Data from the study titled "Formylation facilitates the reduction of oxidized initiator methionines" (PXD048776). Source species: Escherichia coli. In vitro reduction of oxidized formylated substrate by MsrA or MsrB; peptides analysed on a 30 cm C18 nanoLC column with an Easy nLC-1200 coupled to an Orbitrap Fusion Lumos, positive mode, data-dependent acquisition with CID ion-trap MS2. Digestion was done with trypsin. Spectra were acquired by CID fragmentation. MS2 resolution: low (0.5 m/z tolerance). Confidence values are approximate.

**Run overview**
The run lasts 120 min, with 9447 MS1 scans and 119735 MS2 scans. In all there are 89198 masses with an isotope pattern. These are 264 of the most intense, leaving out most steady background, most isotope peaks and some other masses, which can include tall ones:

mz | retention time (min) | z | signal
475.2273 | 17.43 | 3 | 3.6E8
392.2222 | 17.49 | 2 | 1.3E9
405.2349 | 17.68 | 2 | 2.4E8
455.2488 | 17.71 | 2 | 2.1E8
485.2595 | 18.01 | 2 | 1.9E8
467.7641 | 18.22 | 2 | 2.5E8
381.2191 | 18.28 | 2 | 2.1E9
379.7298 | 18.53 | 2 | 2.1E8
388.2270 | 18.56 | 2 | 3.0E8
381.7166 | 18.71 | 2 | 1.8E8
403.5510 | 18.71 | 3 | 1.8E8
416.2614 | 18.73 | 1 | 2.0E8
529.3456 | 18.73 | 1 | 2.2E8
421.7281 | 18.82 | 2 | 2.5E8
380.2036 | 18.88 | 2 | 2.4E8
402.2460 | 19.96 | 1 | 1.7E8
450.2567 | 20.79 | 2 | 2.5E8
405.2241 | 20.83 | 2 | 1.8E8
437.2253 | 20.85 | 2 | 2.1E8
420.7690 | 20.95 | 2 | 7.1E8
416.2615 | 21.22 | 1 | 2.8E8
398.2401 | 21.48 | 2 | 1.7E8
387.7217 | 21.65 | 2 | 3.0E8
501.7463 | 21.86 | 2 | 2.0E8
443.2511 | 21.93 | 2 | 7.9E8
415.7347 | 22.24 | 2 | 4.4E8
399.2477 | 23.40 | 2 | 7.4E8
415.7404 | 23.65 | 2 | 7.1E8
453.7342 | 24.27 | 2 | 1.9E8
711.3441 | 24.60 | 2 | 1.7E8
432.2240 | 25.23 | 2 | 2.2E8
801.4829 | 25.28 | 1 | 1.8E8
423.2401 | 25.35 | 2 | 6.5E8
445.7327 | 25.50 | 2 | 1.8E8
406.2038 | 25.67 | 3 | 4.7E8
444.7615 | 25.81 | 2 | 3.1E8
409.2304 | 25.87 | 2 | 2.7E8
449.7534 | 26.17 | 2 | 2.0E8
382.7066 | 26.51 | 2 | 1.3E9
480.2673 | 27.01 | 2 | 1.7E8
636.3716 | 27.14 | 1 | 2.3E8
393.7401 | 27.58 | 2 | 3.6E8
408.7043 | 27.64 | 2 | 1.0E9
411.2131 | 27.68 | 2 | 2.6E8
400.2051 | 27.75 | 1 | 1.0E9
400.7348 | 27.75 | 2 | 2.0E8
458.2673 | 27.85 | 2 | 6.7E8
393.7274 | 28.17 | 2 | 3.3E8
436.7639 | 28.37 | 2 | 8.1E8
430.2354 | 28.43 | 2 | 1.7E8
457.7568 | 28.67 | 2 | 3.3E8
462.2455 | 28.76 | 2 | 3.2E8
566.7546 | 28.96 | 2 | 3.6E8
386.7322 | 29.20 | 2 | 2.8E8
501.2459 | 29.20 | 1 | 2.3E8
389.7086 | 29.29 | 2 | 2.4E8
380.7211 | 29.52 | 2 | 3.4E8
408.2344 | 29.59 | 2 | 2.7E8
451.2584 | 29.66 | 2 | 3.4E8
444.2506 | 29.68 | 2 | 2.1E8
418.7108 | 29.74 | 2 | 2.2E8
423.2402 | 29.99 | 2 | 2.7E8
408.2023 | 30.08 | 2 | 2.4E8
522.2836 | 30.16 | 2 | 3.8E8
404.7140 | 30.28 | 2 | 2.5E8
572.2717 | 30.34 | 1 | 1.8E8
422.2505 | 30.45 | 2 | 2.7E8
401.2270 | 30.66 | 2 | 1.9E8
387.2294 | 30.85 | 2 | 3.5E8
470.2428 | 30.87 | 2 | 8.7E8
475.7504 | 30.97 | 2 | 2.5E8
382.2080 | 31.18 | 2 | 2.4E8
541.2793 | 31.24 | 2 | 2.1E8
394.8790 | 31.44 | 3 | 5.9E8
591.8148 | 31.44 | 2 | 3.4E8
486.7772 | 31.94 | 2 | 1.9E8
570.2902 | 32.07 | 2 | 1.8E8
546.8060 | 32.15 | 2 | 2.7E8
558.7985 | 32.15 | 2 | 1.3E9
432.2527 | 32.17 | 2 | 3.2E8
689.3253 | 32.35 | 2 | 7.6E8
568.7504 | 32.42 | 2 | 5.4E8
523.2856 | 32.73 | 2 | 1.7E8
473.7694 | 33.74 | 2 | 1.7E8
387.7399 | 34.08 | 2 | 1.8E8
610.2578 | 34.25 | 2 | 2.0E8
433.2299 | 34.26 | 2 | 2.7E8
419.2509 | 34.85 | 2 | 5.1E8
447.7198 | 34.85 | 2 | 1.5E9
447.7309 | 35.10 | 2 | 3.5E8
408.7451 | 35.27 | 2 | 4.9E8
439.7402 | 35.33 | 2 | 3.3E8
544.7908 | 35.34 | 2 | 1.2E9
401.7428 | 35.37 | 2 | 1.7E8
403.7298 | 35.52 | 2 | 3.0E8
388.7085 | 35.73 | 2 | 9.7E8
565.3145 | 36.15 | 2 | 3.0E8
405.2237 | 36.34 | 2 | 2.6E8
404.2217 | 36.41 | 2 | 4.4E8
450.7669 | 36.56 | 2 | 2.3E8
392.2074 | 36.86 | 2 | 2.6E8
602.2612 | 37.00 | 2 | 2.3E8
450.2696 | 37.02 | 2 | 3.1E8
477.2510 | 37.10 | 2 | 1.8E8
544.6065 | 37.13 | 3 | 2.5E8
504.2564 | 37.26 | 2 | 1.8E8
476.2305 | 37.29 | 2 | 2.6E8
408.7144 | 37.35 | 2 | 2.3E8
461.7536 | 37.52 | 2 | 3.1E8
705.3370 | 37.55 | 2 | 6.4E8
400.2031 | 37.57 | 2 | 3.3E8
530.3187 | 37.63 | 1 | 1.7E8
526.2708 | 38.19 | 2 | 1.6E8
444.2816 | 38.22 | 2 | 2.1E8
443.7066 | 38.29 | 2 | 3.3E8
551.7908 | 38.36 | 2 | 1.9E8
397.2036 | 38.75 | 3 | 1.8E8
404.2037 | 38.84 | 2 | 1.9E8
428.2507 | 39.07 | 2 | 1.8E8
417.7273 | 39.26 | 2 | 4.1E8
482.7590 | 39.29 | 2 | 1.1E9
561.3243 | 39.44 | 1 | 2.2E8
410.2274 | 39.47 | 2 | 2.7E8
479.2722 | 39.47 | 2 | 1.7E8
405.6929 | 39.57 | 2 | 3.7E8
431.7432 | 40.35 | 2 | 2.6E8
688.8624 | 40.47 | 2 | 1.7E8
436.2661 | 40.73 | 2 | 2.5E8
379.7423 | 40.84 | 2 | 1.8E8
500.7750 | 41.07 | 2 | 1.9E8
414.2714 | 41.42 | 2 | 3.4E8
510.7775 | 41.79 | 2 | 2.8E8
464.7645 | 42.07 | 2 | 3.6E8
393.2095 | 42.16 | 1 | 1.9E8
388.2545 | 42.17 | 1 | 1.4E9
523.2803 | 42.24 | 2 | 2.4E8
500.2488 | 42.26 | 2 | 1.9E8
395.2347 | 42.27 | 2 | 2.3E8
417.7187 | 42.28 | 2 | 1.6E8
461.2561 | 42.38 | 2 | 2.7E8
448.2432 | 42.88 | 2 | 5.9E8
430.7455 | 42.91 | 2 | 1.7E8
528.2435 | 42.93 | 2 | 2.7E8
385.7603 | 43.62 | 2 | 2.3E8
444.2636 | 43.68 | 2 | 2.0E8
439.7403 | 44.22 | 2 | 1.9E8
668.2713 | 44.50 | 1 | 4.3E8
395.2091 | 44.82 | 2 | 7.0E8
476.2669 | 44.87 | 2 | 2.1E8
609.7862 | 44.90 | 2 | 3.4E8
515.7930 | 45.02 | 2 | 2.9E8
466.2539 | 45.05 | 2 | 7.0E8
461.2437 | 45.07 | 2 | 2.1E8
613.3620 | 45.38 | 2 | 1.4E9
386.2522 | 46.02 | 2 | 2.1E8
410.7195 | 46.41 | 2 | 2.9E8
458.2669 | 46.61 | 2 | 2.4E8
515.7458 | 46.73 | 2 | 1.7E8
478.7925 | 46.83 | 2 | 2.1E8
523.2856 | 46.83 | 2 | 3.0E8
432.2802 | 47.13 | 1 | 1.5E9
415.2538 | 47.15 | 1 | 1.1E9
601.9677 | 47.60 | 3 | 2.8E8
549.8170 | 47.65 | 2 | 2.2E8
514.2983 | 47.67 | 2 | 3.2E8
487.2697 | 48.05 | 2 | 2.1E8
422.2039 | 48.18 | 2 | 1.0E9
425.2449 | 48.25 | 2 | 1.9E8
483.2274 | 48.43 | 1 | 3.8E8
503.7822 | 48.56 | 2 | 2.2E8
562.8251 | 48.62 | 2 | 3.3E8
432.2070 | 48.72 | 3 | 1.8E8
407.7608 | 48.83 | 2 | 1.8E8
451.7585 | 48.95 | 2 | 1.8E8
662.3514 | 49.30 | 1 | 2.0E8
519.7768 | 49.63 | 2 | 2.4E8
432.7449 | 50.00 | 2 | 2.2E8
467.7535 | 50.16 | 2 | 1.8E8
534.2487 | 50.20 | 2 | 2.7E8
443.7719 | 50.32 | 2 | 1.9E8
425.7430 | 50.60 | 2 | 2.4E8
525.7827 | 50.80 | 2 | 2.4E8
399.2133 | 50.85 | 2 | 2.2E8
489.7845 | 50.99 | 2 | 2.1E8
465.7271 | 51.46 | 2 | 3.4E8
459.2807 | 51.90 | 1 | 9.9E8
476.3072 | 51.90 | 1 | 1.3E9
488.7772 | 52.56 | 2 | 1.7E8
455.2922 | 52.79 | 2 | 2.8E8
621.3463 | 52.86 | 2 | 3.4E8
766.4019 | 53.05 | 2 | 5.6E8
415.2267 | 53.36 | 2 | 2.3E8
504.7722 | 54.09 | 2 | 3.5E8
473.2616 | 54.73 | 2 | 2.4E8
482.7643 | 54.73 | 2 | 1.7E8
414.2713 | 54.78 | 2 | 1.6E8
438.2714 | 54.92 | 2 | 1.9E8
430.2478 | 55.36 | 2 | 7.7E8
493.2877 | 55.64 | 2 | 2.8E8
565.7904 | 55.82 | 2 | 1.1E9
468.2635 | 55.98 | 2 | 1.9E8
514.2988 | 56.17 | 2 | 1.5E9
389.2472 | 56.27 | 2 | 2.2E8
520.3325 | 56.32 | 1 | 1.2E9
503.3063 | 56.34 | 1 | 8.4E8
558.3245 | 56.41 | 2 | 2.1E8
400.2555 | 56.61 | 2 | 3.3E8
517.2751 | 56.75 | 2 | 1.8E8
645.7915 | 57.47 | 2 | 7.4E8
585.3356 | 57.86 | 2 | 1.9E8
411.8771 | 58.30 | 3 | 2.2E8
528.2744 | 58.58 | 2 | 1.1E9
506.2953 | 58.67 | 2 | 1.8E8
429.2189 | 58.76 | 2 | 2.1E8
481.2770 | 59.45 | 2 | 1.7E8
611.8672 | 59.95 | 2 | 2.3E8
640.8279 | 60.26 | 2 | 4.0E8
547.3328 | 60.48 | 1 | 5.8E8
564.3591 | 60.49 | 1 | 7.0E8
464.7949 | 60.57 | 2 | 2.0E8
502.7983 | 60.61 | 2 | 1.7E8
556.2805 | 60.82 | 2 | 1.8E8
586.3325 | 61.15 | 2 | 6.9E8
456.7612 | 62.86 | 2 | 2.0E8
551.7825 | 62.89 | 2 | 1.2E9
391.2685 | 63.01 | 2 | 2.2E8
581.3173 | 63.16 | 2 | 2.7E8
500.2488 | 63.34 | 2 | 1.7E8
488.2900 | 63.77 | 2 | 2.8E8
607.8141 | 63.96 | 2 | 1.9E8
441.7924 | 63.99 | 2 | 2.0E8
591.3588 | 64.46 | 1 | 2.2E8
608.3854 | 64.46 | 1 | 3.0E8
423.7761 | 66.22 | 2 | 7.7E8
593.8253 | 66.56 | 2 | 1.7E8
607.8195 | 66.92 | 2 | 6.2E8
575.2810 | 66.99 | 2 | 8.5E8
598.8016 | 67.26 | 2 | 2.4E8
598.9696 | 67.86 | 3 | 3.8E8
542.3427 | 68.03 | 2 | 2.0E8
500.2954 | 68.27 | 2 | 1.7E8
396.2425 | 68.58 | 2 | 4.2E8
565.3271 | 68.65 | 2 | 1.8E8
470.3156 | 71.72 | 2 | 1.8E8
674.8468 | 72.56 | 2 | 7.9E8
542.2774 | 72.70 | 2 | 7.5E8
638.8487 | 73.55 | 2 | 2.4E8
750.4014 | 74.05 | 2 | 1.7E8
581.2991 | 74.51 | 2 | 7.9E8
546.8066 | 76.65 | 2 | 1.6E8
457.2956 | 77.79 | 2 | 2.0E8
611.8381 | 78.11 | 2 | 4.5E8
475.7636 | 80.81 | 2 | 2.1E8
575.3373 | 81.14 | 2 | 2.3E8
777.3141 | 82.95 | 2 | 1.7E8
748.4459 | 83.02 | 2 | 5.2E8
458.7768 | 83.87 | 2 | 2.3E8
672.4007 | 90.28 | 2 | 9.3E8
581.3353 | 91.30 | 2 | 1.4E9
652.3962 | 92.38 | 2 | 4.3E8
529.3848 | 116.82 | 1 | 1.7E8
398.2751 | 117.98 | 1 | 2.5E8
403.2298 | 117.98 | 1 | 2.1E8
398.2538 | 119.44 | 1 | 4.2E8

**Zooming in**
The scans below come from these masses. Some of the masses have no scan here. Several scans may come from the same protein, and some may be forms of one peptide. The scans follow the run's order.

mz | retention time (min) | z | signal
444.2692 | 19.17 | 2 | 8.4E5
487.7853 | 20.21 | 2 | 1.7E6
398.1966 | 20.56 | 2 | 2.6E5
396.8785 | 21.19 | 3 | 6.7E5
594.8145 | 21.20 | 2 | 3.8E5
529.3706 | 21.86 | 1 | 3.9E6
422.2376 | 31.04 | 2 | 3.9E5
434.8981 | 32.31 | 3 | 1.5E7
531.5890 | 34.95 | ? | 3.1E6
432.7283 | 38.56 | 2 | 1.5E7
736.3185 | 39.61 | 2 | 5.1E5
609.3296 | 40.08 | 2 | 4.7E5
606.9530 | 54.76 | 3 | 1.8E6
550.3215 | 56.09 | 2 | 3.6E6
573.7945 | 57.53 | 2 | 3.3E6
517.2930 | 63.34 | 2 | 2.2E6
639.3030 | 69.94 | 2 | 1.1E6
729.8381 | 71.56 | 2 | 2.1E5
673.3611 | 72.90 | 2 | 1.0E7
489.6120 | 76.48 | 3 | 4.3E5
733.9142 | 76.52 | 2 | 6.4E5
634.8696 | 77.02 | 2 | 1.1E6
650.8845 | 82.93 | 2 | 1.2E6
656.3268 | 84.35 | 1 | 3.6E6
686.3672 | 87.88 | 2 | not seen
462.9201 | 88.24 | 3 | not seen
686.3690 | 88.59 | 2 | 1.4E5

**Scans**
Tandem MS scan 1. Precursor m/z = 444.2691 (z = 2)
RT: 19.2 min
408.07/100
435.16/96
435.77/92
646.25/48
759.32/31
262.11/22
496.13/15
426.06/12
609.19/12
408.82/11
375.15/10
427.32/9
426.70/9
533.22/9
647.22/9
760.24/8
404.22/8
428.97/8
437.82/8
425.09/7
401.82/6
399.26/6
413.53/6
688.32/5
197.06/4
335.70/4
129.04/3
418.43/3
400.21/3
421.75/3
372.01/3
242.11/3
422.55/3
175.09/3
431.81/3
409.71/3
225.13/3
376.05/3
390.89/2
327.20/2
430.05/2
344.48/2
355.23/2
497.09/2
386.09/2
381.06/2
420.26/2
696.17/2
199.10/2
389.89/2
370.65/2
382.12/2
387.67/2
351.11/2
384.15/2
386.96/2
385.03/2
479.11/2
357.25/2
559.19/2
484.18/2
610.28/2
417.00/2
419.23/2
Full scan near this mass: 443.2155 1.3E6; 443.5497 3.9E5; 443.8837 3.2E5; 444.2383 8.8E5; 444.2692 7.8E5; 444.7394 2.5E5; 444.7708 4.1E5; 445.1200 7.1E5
Peptide: KIIETQR (confidence 95%)
Protein: Putative reactive intermediate deaminase TdcF (tdcF, P0AGL2)
Peak identities: 175.09 [y1], 225.13 [b2-NH3], 242.11 [b2], 327.20 [a3], 355.23 [b3], 386.09 [y3-H2O], 404.22 [y3], 435.16 [prec-H2O^2+], 533.22 [y4], 646.25 [y5], 647.22 [y5 iso1], 759.32 [y6], 760.24 [y6 iso1]

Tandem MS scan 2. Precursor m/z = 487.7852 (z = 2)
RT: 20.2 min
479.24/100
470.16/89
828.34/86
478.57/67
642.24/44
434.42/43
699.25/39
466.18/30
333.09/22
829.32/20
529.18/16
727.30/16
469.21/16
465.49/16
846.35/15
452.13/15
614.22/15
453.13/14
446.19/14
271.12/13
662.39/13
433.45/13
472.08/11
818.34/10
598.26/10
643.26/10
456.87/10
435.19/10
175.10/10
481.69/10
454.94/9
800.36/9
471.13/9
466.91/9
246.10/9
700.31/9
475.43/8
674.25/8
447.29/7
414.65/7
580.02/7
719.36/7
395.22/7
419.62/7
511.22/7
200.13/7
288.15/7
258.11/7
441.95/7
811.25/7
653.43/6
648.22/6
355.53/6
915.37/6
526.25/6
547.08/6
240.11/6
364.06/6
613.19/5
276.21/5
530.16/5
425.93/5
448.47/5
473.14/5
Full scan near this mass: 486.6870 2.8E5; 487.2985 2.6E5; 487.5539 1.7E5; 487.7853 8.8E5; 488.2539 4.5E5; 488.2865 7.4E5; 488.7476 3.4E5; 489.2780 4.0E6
Peptide: RVATTIGEK (confidence 99%)
Protein: Low-affinity inorganic phosphate transporter PitA (pitA, P0AFJ9)
Peak identities: 258.11 [y2-H2O], 333.09 [y3], 446.19 [y4], 478.57 [prec-H2O^2+], 511.22 [b5-H2O], 529.18 [b5], 642.24 [b6], 643.26 [b6 iso1], 648.22 [y6], 699.25 [b7], 700.31 [b7 iso1], 719.36 [y7], 800.36 [y8-H2O or a8], 811.25 [b8-NH3], 818.34 [y8], 828.34 [b8], 829.32 [b8 iso1]

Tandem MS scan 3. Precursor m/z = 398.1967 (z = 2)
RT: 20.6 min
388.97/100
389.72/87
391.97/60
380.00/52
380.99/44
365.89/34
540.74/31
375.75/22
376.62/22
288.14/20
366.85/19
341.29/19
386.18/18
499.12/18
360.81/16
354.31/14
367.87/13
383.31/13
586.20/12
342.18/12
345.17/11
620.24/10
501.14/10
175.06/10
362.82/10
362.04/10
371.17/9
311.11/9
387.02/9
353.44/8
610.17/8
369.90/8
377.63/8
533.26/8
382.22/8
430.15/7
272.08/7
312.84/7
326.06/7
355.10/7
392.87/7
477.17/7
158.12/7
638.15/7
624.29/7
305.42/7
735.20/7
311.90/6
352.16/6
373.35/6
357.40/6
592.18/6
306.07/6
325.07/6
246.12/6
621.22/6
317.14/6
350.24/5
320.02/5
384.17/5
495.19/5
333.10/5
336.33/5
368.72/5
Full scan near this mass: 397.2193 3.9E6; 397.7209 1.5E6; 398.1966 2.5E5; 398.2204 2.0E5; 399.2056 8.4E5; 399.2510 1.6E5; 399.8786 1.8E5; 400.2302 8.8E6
Peptide: M[+15.9949]M[+15.9949]ALAAR (confidence 99%)
Protein: Enterobactin synthase component B (entB, P0ADI5)
Peak identities: 175.06 [y1], 246.12 [y2], 317.14 [y3], 365.89 [b3], 388.97 [prec-H2O^2+], 430.15 [y4], 501.14 [y5]

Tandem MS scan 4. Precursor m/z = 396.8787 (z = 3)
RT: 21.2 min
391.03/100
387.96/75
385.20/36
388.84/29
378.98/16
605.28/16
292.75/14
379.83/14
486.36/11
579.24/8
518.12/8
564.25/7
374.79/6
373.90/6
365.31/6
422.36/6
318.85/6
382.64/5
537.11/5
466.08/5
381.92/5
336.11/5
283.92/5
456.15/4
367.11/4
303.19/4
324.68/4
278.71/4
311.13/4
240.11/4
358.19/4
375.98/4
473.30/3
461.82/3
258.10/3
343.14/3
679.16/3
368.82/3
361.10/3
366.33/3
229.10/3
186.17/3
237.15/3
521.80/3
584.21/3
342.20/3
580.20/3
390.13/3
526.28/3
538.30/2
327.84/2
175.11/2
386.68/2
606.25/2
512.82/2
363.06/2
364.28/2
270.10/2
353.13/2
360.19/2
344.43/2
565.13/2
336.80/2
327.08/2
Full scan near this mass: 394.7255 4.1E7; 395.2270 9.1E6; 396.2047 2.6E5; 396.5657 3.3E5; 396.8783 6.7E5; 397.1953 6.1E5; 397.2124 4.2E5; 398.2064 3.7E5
Peptide: IRGEQSELEK (confidence 99%)
Protein: DNA topoisomerase 4 subunit A (parC, P0AFI3)
Peak identities: 270.10 [b2], 292.75 [b5^2+], 327.08 [b3], 391.03 [prec-H2O^3+], 456.15 [b4], 518.12 [y4], 584.21 [b5], 605.28 [y5], 606.25 [y5 iso1]

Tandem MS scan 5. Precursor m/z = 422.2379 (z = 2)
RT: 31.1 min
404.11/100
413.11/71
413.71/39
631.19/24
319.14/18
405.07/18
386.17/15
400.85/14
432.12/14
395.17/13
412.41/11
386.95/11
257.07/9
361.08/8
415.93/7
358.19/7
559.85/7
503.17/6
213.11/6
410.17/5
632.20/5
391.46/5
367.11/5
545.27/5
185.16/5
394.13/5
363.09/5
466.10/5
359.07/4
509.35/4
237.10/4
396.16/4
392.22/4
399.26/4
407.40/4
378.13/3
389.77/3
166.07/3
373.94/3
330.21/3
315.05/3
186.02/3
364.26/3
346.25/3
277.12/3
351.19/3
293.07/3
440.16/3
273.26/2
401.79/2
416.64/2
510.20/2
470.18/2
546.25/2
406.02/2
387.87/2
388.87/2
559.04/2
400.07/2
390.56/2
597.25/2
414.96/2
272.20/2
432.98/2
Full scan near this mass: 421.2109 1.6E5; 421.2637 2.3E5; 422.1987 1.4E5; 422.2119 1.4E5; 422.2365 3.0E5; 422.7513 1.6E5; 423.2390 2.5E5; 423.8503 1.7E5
Peptide: QGLIAGER (confidence 95%)
Protein: RNA 2'-phosphotransferase (kptA, P39380)
Peak identities: 361.08 [y3], 395.17 [b4-NH3], 396.16 [b4-NH3 iso1], 413.11 [prec-H2O^2+], 432.12 [y4], 432.98 [y4 iso1], 545.27 [y5], 546.25 [y5 iso1]

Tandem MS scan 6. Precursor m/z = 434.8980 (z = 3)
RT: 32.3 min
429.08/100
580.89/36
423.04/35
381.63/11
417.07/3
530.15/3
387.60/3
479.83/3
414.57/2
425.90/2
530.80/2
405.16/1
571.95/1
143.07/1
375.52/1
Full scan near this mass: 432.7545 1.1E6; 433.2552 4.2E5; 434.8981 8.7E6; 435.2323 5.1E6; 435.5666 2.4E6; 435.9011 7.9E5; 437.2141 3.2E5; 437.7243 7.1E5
Peptide: AATTVNGGTVHFK (confidence 70%)
Protein: Type-1 fimbrial protein, A chain (fimA, P04128), if the peptide is right
Peak identities: 381.63 [y11-H2O^3+], 429.08 [prec-H2O^3+], 479.83 [y9^2+], 580.89 [y11^2+]

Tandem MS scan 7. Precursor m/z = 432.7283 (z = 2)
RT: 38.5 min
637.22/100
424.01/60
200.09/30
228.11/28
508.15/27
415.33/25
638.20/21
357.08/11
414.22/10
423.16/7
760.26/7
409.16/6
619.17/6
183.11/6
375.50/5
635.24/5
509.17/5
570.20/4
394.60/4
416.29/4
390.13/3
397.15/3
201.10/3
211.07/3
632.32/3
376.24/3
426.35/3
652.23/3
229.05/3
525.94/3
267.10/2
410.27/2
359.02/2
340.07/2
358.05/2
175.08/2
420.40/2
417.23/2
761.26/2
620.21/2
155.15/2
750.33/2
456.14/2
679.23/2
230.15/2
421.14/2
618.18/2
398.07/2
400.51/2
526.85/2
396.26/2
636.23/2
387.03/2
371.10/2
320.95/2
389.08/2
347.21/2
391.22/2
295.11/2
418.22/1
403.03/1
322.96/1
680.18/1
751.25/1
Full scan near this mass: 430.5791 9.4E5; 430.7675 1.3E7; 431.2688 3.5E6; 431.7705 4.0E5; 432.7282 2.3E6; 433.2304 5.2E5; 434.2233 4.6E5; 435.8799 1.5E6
Peptide: NLEVM[+31.9898]VK (confidence 80%)
Protein: Small ribosomal subunit protein uS11 (rpsK, P0A7S1), if the peptide is right
Peak identities: 200.09 [a2], 211.07 [b2-NH3], 228.11 [b2 or y2-H2O], 340.07 [b3-NH3], 357.08 [b3], 358.05 [b3 iso1], 409.16 [y3], 410.27 [y3 iso1], 424.01 [prec-H2O^2+], 456.14 [b4], 508.15 [y4], 509.17 [y4 iso1], 619.17 [b5], 637.22 [y5], 638.20 [y5 iso1], 750.33 [y6]

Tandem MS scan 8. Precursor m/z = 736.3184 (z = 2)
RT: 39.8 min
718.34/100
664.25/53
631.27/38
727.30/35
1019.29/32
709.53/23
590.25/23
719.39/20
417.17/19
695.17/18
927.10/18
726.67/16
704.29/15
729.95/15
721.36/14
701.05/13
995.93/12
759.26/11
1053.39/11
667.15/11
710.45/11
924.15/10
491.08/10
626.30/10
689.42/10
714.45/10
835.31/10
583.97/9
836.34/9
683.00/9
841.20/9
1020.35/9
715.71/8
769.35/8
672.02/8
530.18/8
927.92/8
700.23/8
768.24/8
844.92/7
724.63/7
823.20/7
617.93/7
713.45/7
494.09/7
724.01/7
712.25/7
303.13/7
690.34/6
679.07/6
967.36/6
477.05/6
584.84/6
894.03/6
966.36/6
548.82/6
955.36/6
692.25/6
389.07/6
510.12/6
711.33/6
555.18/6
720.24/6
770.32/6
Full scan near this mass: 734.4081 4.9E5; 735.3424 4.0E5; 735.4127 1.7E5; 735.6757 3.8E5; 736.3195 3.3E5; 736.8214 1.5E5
Peptide: EM[+31.9898]C[+57.0215]PYQTLNQR (confidence 90%)
Protein: Ribosome modulation factor (rmf, P0AFW3)
Peak identities: 303.13 [y2], 417.17 [y3], 530.18 [y4], 590.25 [y9^2+], 631.27 [y5], 672.02 [y10^2+], 695.17 [b5-H2O], 727.30 [prec-H2O^2+], 759.26 [y6], 823.20 [b6-H2O], 841.20 [b6], 924.15 [b7-H2O], 1019.29 [y8], 1020.35 [y8 iso1]

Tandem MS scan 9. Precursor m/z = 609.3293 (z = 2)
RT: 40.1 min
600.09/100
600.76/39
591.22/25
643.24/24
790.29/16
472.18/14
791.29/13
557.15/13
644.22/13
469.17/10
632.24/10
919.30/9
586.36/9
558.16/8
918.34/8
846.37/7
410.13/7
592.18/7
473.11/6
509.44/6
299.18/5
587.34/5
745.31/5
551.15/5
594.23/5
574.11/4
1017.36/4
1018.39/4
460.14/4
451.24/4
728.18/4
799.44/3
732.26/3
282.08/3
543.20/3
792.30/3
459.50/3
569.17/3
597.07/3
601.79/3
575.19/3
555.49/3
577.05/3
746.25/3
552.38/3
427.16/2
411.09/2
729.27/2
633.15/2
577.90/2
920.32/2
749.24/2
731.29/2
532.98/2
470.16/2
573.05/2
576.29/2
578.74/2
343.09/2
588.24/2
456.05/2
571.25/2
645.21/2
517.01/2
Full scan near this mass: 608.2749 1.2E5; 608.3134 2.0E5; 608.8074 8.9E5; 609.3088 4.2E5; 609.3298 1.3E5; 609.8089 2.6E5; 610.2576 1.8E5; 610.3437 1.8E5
Peptide: QSGVTIYPPQK (confidence 90%)
Protein: Uracil-DNA glycosylase (ung, Q8X444)
Peak identities: 451.24 [y4-H2O], 469.17 [y4], 470.16 [y4 iso1], 569.17 [b6-NH3], 586.36 [b6], 600.09 [prec-H2O^2+], 632.24 [y5], 633.15 [y5 iso1], 731.29 [b7-H2O], 732.26 [b7-NH3], 745.31 [y6], 746.25 [y6 iso1], 749.24 [b7]

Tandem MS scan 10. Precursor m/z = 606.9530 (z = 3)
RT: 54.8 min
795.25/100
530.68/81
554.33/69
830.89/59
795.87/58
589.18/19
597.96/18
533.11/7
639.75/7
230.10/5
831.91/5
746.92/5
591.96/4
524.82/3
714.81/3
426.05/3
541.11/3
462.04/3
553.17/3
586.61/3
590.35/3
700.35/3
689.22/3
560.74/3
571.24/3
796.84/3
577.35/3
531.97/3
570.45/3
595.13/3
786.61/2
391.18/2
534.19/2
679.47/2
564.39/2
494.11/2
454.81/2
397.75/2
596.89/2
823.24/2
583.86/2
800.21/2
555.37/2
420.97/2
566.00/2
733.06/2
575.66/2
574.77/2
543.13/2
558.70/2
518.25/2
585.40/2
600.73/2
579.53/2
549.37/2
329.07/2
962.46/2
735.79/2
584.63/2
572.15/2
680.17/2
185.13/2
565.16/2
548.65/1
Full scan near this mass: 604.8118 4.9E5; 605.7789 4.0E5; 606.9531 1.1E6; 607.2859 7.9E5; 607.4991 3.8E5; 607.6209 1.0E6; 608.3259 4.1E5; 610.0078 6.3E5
Peptide: SAAPDVYHLANM[+15.9949]AAESR (confidence 99%)
Protein: Isoaspartyl dipeptidase (iadA, P39377)
Peak identities: 230.10 [b3], 391.18 [y3], 462.04 [y4], 530.68 [y14^3+], 533.11 [y5], 534.19 [y5 iso1], 541.11 [b6], 554.33 [y15^3+], 639.75 [y11^2+], 689.22 [y12^2+], 714.81 [b14^2+], 746.92 [y13^2+], 795.25 [y14^2+], 830.89 [y15^2+]

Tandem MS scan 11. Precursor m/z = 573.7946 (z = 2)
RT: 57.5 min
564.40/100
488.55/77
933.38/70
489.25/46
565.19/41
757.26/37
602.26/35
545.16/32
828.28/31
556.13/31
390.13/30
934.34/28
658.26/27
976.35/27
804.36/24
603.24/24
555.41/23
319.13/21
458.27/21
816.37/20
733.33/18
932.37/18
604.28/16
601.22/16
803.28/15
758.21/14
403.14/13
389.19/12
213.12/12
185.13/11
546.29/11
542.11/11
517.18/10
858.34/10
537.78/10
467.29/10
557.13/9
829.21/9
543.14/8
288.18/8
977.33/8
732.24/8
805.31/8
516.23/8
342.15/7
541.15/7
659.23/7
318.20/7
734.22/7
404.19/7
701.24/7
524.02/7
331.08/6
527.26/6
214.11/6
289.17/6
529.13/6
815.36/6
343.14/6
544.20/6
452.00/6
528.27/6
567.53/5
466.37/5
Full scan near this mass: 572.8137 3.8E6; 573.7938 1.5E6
Peptide: GIC[+57.0215]DVLVAN[+0.9840]GK (confidence 90%)
Protein: Isoaspartyl dipeptidase (iadA, P39377)
Peak identities: 319.13 [y3], 331.08 [b3], 390.13 [y4], 488.55 [y9^2+], 489.25 [y5], 517.18 [a5], 527.26 [b5-H2O], 545.16 [b5], 546.29 [b5 iso1], 564.40 [prec-H2O^2+], 602.26 [y6], 658.26 [b6], 659.23 [b6 iso1], 701.24 [y7], 757.26 [b7], 758.21 [b7 iso1], 816.37 [y8], 828.28 [b8], 829.21 [b8 iso1], 976.35 [y9], 977.33 [y9 iso1]

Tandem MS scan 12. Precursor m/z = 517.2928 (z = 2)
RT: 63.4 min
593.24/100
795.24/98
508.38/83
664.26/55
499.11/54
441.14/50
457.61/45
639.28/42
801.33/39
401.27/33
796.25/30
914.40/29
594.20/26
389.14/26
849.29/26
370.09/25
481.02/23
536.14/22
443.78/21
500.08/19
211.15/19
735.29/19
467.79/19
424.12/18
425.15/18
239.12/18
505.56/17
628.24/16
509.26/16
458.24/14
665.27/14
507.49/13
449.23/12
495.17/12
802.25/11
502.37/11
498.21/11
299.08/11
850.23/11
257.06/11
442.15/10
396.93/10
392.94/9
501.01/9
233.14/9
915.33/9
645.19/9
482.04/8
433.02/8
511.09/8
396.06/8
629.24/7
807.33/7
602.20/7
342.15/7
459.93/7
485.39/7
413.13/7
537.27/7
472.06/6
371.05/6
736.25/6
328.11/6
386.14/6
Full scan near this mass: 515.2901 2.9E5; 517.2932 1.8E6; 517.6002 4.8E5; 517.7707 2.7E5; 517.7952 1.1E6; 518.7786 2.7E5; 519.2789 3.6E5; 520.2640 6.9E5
Peptide: ALNAAGFRIT (confidence 99%)
Protein: Small ribosomal subunit protein uS11 (rpsK, P0A7S1)
Peak identities: 233.14 [y2], 299.08 [b3], 342.15 [a4], 370.09 [b4], 389.14 [y3], 401.27 [b8^2+], 413.13 [a5], 424.12 [b5-NH3], 441.14 [b5], 442.15 [b5 iso1], 457.61 [b9^2+], 498.21 [b6], 508.38 [prec-H2O^2+], 536.14 [y4], 537.27 [y4 iso1], 593.24 [y5], 594.20 [y5 iso1], 628.24 [b7-NH3], 629.24 [b7-NH3 iso1], 645.19 [b7], 664.26 [y6], 665.27 [y6 iso1], 735.29 [y7], 736.25 [y7 iso1], 801.33 [b8], 802.25 [b8 iso1], 849.29 [y8], 850.23 [y8 iso1], 914.40 [b9], 915.33 [b9 iso1]

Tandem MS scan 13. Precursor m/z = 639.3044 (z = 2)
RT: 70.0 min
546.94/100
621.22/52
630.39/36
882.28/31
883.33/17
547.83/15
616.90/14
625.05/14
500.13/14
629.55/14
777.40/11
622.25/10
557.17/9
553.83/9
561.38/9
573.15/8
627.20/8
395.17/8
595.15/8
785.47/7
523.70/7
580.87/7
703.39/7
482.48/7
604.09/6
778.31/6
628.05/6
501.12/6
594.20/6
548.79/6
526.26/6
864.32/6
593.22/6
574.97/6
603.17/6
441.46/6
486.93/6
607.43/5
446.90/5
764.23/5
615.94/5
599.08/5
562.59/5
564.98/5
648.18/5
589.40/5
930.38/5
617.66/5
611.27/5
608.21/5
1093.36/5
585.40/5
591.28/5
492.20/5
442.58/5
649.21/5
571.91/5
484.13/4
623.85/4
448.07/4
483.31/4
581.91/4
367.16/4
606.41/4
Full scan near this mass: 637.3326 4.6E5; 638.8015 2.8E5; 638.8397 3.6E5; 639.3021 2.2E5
Peptide: unknown

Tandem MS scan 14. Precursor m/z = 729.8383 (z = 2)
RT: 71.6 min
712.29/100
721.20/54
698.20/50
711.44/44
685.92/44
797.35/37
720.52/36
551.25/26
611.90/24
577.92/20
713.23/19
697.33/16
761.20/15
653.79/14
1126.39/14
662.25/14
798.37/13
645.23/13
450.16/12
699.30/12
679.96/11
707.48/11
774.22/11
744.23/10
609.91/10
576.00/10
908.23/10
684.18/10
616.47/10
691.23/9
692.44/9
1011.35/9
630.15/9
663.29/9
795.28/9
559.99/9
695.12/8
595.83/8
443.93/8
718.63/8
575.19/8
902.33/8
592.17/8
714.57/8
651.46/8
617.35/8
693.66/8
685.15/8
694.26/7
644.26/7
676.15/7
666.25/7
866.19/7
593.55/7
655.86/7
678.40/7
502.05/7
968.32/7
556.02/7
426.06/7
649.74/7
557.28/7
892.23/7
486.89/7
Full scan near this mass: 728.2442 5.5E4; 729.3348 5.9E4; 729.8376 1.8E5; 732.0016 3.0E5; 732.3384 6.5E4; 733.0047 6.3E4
Peptide: M[+15.9949]NADDVVFTFQR (confidence 99%)
Protein: Probable ABC transporter periplasmic-binding protein SapA (sapA, Q47622)
Peak identities: 450.16 [y3], 551.25 [y4], 644.26 [b6-H2O], 645.23 [b6-NH3], 662.25 [b6], 698.20 [y5], 699.30 [y5 iso1], 721.20 [prec-H2O^2+], 744.23 [b7-NH3], 761.20 [b7], 797.35 [y6], 798.37 [y6 iso1], 908.23 [b8], 1011.35 [y8], 1126.39 [y9]

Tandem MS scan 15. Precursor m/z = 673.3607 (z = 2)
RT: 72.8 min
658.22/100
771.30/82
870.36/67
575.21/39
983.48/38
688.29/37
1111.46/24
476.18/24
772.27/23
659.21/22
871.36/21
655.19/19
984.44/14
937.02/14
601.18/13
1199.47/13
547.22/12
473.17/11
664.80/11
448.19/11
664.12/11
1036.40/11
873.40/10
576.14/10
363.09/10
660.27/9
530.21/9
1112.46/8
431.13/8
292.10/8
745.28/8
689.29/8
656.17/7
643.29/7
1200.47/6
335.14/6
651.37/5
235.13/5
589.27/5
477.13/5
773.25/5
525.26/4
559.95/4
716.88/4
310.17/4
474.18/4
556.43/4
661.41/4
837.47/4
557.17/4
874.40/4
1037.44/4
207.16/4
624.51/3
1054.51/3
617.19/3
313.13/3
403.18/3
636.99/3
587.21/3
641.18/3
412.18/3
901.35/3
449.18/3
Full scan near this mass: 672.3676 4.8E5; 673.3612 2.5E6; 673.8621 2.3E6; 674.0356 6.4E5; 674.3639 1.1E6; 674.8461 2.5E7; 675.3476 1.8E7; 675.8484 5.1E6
Peptide: YAGALVLGQYYK (confidence 99%)
Protein: Intermembrane phospholipid transport system binding protein MlaC (mlaC, P0ADV7)
Peak identities: 207.16 [a2], 235.13 [b2], 310.17 [y2], 335.14 [a4], 363.09 [b4], 448.19 [a5], 473.17 [y3], 474.18 [y3 iso1], 476.18 [b5], 477.13 [b5 iso1], 547.22 [a6], 557.17 [b6-H2O], 575.21 [b6], 576.14 [b6 iso1], 601.18 [y4], 641.18 [y5-NH3], 658.22 [y5], 659.21 [y5 iso1], 664.12 [prec-H2O^2+], 688.29 [b7], 689.29 [b7 iso1], 745.28 [b8], 771.30 [y6], 772.27 [y6 iso1], 870.36 [y7], 871.36 [y7 iso1], 873.40 [b9], 874.40 [b9 iso1], 983.48 [y8], 984.44 [y8 iso1], 1036.40 [b10], 1054.51 [y9], 1111.46 [y10], 1112.46 [y10 iso1], 1199.47 [b11], 1200.47 [b11 iso1]

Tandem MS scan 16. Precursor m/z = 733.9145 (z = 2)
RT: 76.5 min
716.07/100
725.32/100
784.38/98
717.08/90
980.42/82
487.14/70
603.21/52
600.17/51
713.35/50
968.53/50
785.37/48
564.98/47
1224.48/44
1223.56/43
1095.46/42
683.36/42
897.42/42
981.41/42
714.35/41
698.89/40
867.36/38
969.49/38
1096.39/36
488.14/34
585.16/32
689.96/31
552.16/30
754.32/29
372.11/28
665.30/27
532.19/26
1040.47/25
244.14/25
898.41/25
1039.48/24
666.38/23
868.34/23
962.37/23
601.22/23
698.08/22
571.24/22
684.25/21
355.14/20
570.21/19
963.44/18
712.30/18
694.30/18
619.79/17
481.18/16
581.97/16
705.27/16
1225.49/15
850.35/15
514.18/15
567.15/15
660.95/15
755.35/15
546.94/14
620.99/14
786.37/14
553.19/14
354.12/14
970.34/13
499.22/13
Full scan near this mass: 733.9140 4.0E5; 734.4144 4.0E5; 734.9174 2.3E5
Peptide: EVAQAAIALIDQPK (confidence 99%)
Protein: DNA topoisomerase 4 subunit A (parC, P0AFI3)
Peak identities: 244.14 [y2], 354.12 [y3-H2O], 355.14 [y3-NH3], 372.11 [y3], 481.18 [b5-H2O], 487.14 [y4], 499.22 [b5], 552.16 [b6-H2O], 570.21 [b6], 600.17 [y5], 601.22 [y5 iso1], 619.79 [y12^2+], 665.30 [b7-H2O], 683.36 [b7], 684.25 [b7 iso1], 713.35 [y6], 754.32 [b8], 755.35 [b8 iso1], 784.38 [y7], 785.37 [y7 iso1], 850.35 [b9-NH3], 867.36 [b9], 868.34 [b9 iso1], 897.42 [y8], 898.41 [y8 iso1], 962.37 [b10-H2O], 968.53 [y9], 969.49 [y9 iso1], 980.42 [b10], 981.41 [b10 iso1], 1039.48 [y10], 1095.46 [b11], 1096.39 [b11 iso1], 1223.56 [b12]

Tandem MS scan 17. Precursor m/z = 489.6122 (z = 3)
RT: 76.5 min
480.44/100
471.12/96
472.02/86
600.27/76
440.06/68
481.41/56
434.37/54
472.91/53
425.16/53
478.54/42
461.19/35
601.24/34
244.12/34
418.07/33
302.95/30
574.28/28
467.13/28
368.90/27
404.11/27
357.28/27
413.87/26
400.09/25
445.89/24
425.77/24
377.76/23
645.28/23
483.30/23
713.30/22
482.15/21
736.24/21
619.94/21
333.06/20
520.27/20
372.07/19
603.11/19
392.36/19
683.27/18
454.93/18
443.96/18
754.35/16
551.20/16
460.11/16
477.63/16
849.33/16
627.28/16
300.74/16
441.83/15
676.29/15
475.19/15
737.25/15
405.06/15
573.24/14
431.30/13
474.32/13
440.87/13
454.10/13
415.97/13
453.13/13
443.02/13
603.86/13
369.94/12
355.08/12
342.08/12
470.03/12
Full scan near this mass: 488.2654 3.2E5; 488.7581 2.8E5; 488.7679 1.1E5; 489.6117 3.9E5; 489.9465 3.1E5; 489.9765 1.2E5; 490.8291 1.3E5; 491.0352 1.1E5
Same neutral mass as scan 16, at another charge and at about the same time. The peaks in common include that scan's b7, b8, y2, y3, y5, y6 and y12^2+.
Peptide: EVAQAAIALIDQPK (confidence 99%)
Protein: DNA topoisomerase 4 subunit A (parC, P0AFI3)
Peak identities: 244.12 [y2], 372.07 [y3], 377.76 [b8^2+], 434.37 [b9^2+], 520.27 [y10^2+], 600.27 [y5], 601.24 [y5 iso1], 619.94 [y12^2+], 683.27 [b7], 713.30 [y6], 754.35 [b8]

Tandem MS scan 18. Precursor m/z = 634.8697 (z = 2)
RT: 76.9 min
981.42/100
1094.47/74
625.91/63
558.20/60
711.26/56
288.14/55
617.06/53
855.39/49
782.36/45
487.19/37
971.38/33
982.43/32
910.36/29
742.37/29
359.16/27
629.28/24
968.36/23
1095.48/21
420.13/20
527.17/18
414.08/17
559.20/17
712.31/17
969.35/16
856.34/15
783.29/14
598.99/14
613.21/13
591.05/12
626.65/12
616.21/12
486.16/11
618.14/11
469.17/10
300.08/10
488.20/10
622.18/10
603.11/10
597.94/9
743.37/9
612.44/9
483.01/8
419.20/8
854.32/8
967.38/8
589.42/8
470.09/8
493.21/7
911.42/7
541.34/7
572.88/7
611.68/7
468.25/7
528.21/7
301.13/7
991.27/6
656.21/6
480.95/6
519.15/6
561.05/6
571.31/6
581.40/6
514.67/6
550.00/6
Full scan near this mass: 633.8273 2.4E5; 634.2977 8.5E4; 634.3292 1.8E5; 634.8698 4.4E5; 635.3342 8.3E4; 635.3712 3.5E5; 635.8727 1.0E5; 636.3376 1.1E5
Peptide: GDAAVLLAAQAIR (confidence 99%)
Protein: Putative transport protein YdiK (ydiK, P0AFS7)
Peak identities: 288.14 [y2], 359.16 [y3], 414.08 [b5], 469.17 [y4-H2O], 487.19 [y4], 488.20 [y4 iso1], 527.17 [b6], 528.21 [b6 iso1], 541.34 [y5-NH3], 558.20 [y5], 559.20 [y5 iso1], 622.18 [b7-H2O], 625.91 [prec-H2O^2+], 629.28 [y6], 711.26 [b8], 712.31 [b8 iso1], 742.37 [y7], 743.37 [y7 iso1], 782.36 [b9], 783.29 [b9 iso1], 855.39 [y8], 856.34 [y8 iso1], 910.36 [b10], 911.42 [b10 iso1], 981.42 [b11], 982.43 [b11 iso1], 1094.47 [b12], 1095.48 [b12 iso1]

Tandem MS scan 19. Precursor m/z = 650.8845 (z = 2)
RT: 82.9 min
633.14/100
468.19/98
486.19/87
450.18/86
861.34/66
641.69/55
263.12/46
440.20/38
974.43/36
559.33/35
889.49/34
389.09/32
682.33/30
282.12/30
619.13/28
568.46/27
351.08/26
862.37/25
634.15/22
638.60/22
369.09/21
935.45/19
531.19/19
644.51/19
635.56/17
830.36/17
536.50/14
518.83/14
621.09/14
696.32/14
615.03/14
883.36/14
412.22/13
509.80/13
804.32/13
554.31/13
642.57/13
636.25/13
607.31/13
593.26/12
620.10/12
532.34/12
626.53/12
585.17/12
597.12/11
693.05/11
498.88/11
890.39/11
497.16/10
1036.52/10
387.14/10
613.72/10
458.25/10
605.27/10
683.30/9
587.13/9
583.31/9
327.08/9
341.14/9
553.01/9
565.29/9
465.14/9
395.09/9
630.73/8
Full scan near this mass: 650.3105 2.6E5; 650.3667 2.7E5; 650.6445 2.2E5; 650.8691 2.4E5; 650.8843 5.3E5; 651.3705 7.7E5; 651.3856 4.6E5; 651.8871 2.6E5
Peptide: VGGLLGGKPGVTVF (confidence 99%)
Protein: Isoaspartyl dipeptidase (iadA, P39377)
Peak identities: 327.08 [b4], 412.22 [a5], 440.20 [b5], 465.14 [y4], 468.19 [b11^2+], 497.16 [b6], 554.31 [b7], 619.13 [y6], 620.10 [y6 iso1], 641.69 [prec-H2O^2+], 682.33 [b8], 683.30 [b8 iso1], 804.32 [y8], 861.34 [y9], 862.37 [y9 iso1], 935.45 [b11], 974.43 [y10], 1036.52 [b12]

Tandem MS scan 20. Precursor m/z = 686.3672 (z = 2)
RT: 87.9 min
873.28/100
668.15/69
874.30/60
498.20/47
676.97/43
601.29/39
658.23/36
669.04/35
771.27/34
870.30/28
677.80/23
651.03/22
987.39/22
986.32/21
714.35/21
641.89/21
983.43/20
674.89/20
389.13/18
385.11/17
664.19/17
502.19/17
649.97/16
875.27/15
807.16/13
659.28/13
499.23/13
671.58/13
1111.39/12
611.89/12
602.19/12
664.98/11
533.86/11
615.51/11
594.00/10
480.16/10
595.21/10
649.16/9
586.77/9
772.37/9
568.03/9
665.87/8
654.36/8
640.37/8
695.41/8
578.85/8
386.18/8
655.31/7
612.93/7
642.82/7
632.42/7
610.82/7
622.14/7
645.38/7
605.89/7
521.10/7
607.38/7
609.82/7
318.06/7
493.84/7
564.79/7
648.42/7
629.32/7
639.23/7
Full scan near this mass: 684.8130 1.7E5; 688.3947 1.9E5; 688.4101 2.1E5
Relative to scan 15, the neutral mass is about 26.01 Da heavier. Recurring here: scan 15's y5, y6, y7 and y8. Shifted by that mass: that scan's b4 to 389.13, b5 to 502.19, b7 to 714.35.
Peptide: [+26.0157]-YAGALVLGQYYK (confidence 90%)
Protein: Intermembrane phospholipid transport system binding protein MlaC (mlaC, P0ADV7)
Peak identities: 318.06 [b3], 389.13 [b4], 502.19 [b5], 601.29 [b6 or y4], 640.37 [y5-H2O], 658.23 [y5], 659.28 [y5 iso1], 676.97 [prec-H2O^2+], 714.35 [b7], 771.27 [y6], 772.37 [y6 iso1], 870.30 [y7], 983.43 [y8]

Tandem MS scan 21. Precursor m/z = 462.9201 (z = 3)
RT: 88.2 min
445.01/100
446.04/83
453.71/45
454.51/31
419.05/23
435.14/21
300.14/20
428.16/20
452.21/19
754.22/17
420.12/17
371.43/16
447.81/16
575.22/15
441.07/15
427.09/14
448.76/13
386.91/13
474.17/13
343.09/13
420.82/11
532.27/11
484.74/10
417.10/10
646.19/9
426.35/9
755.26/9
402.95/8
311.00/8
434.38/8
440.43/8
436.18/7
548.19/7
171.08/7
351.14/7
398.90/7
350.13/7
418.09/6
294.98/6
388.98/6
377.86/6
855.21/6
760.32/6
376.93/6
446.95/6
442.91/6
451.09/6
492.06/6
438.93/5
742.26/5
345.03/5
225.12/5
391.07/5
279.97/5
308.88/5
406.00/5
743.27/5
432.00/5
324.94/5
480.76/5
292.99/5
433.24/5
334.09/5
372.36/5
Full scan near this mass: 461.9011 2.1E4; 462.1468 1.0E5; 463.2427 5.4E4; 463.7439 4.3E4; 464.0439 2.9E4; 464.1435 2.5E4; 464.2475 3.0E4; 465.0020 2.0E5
Peptide: TADM[+15.9949]IPPLLFPR (confidence 90%)
Protein: Protein FdhE (fdhE, P13024)
Peak identities: 417.10 [b4-H2O], 419.05 [y3], 428.16 [b8^2+], 435.14 [b4], 436.18 [b4 iso1], 484.74 [b9^2+], 532.27 [y4], 548.19 [b5], 742.26 [b7]

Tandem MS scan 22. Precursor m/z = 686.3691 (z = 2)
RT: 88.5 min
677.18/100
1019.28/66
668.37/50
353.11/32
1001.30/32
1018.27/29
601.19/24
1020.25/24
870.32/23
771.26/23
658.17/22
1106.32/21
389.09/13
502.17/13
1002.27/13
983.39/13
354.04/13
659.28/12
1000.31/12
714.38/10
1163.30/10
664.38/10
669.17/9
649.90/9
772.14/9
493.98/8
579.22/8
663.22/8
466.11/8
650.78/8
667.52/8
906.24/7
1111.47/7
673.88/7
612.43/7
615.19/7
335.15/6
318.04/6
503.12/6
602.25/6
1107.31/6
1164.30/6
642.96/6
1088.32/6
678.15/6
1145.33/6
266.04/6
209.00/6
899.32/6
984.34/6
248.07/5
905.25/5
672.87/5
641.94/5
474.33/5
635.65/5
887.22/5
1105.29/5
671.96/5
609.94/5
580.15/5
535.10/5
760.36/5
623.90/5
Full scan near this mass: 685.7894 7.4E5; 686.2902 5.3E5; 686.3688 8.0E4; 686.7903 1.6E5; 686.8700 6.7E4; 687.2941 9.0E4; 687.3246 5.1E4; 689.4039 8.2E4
The same precursor as scan 20. Shared peaks include scan 20's b3, b4, b5, b7, y5, y7 and y8.
Peptide: [+26.0157]-YAGALVLGQYYK (confidence 90%)
Protein: Intermembrane phospholipid transport system binding protein MlaC (mlaC, P0ADV7)
Peak identities: 318.04 [b3], 389.09 [b4], 502.17 [b5], 601.19 [y4 or b6], 658.17 [y5], 659.28 [y5 iso1], 677.18 [prec-H2O^2+], 714.38 [b7], 771.26 [y6 or b8], 870.32 [y7], 899.32 [b9], 983.39 [y8], 984.34 [y8 iso1], 1111.47 [y10]

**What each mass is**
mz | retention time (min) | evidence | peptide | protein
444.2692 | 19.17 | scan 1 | KIIETQR | tdcF
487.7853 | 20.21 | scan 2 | RVATTIGEK | pitA
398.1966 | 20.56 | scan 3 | M[+15.9949]M[+15.9949]ALAAR | entB
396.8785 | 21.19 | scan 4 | IRGEQSELEK | parC
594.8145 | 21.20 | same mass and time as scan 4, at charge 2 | IRGEQSELEK | parC
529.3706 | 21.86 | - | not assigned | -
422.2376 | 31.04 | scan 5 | QGLIAGER | kptA
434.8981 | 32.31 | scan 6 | AATTVNGGTVHFK (uncertain) | fimA, if the peptide is right
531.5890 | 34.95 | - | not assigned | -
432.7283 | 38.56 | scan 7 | NLEVM[+31.9898]VK (uncertain) | rpsK, if the peptide is right
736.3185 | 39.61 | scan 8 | EM[+31.9898]C[+57.0215]PYQTLNQR | rmf
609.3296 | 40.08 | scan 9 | QSGVTIYPPQK | ung
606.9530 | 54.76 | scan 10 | SAAPDVYHLANM[+15.9949]AAESR | iadA
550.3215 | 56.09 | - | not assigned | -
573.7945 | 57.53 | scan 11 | GIC[+57.0215]DVLVAN[+0.9840]GK | iadA
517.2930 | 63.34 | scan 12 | ALNAAGFRIT | rpsK
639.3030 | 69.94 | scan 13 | not assigned | -
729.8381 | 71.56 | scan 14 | M[+15.9949]NADDVVFTFQR | sapA
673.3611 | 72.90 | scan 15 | YAGALVLGQYYK | mlaC
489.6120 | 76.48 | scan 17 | EVAQAAIALIDQPK | parC
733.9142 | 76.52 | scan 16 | EVAQAAIALIDQPK | parC
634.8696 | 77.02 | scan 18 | GDAAVLLAAQAIR | ydiK
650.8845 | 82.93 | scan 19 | VGGLLGGKPGVTVF | iadA
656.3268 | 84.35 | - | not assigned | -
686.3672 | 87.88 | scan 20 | [+26.0157]-YAGALVLGQYYK | mlaC
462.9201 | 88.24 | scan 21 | TADM[+15.9949]IPPLLFPR | fdhE
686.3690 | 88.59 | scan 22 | [+26.0157]-YAGALVLGQYYK | mlaC

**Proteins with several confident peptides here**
- Scans 4, 16 and 17: 2 peptides of DNA topoisomerase 4 subunit A (parC, P0AFI3). These scans cover residues 187-200 and 433-442 of its 752 residues.
- Scans 10, 11 and 19: 3 peptides of Isoaspartyl dipeptidase (iadA, P39377). These scans cover residues 24-34 and 170-200 of its 390 residues.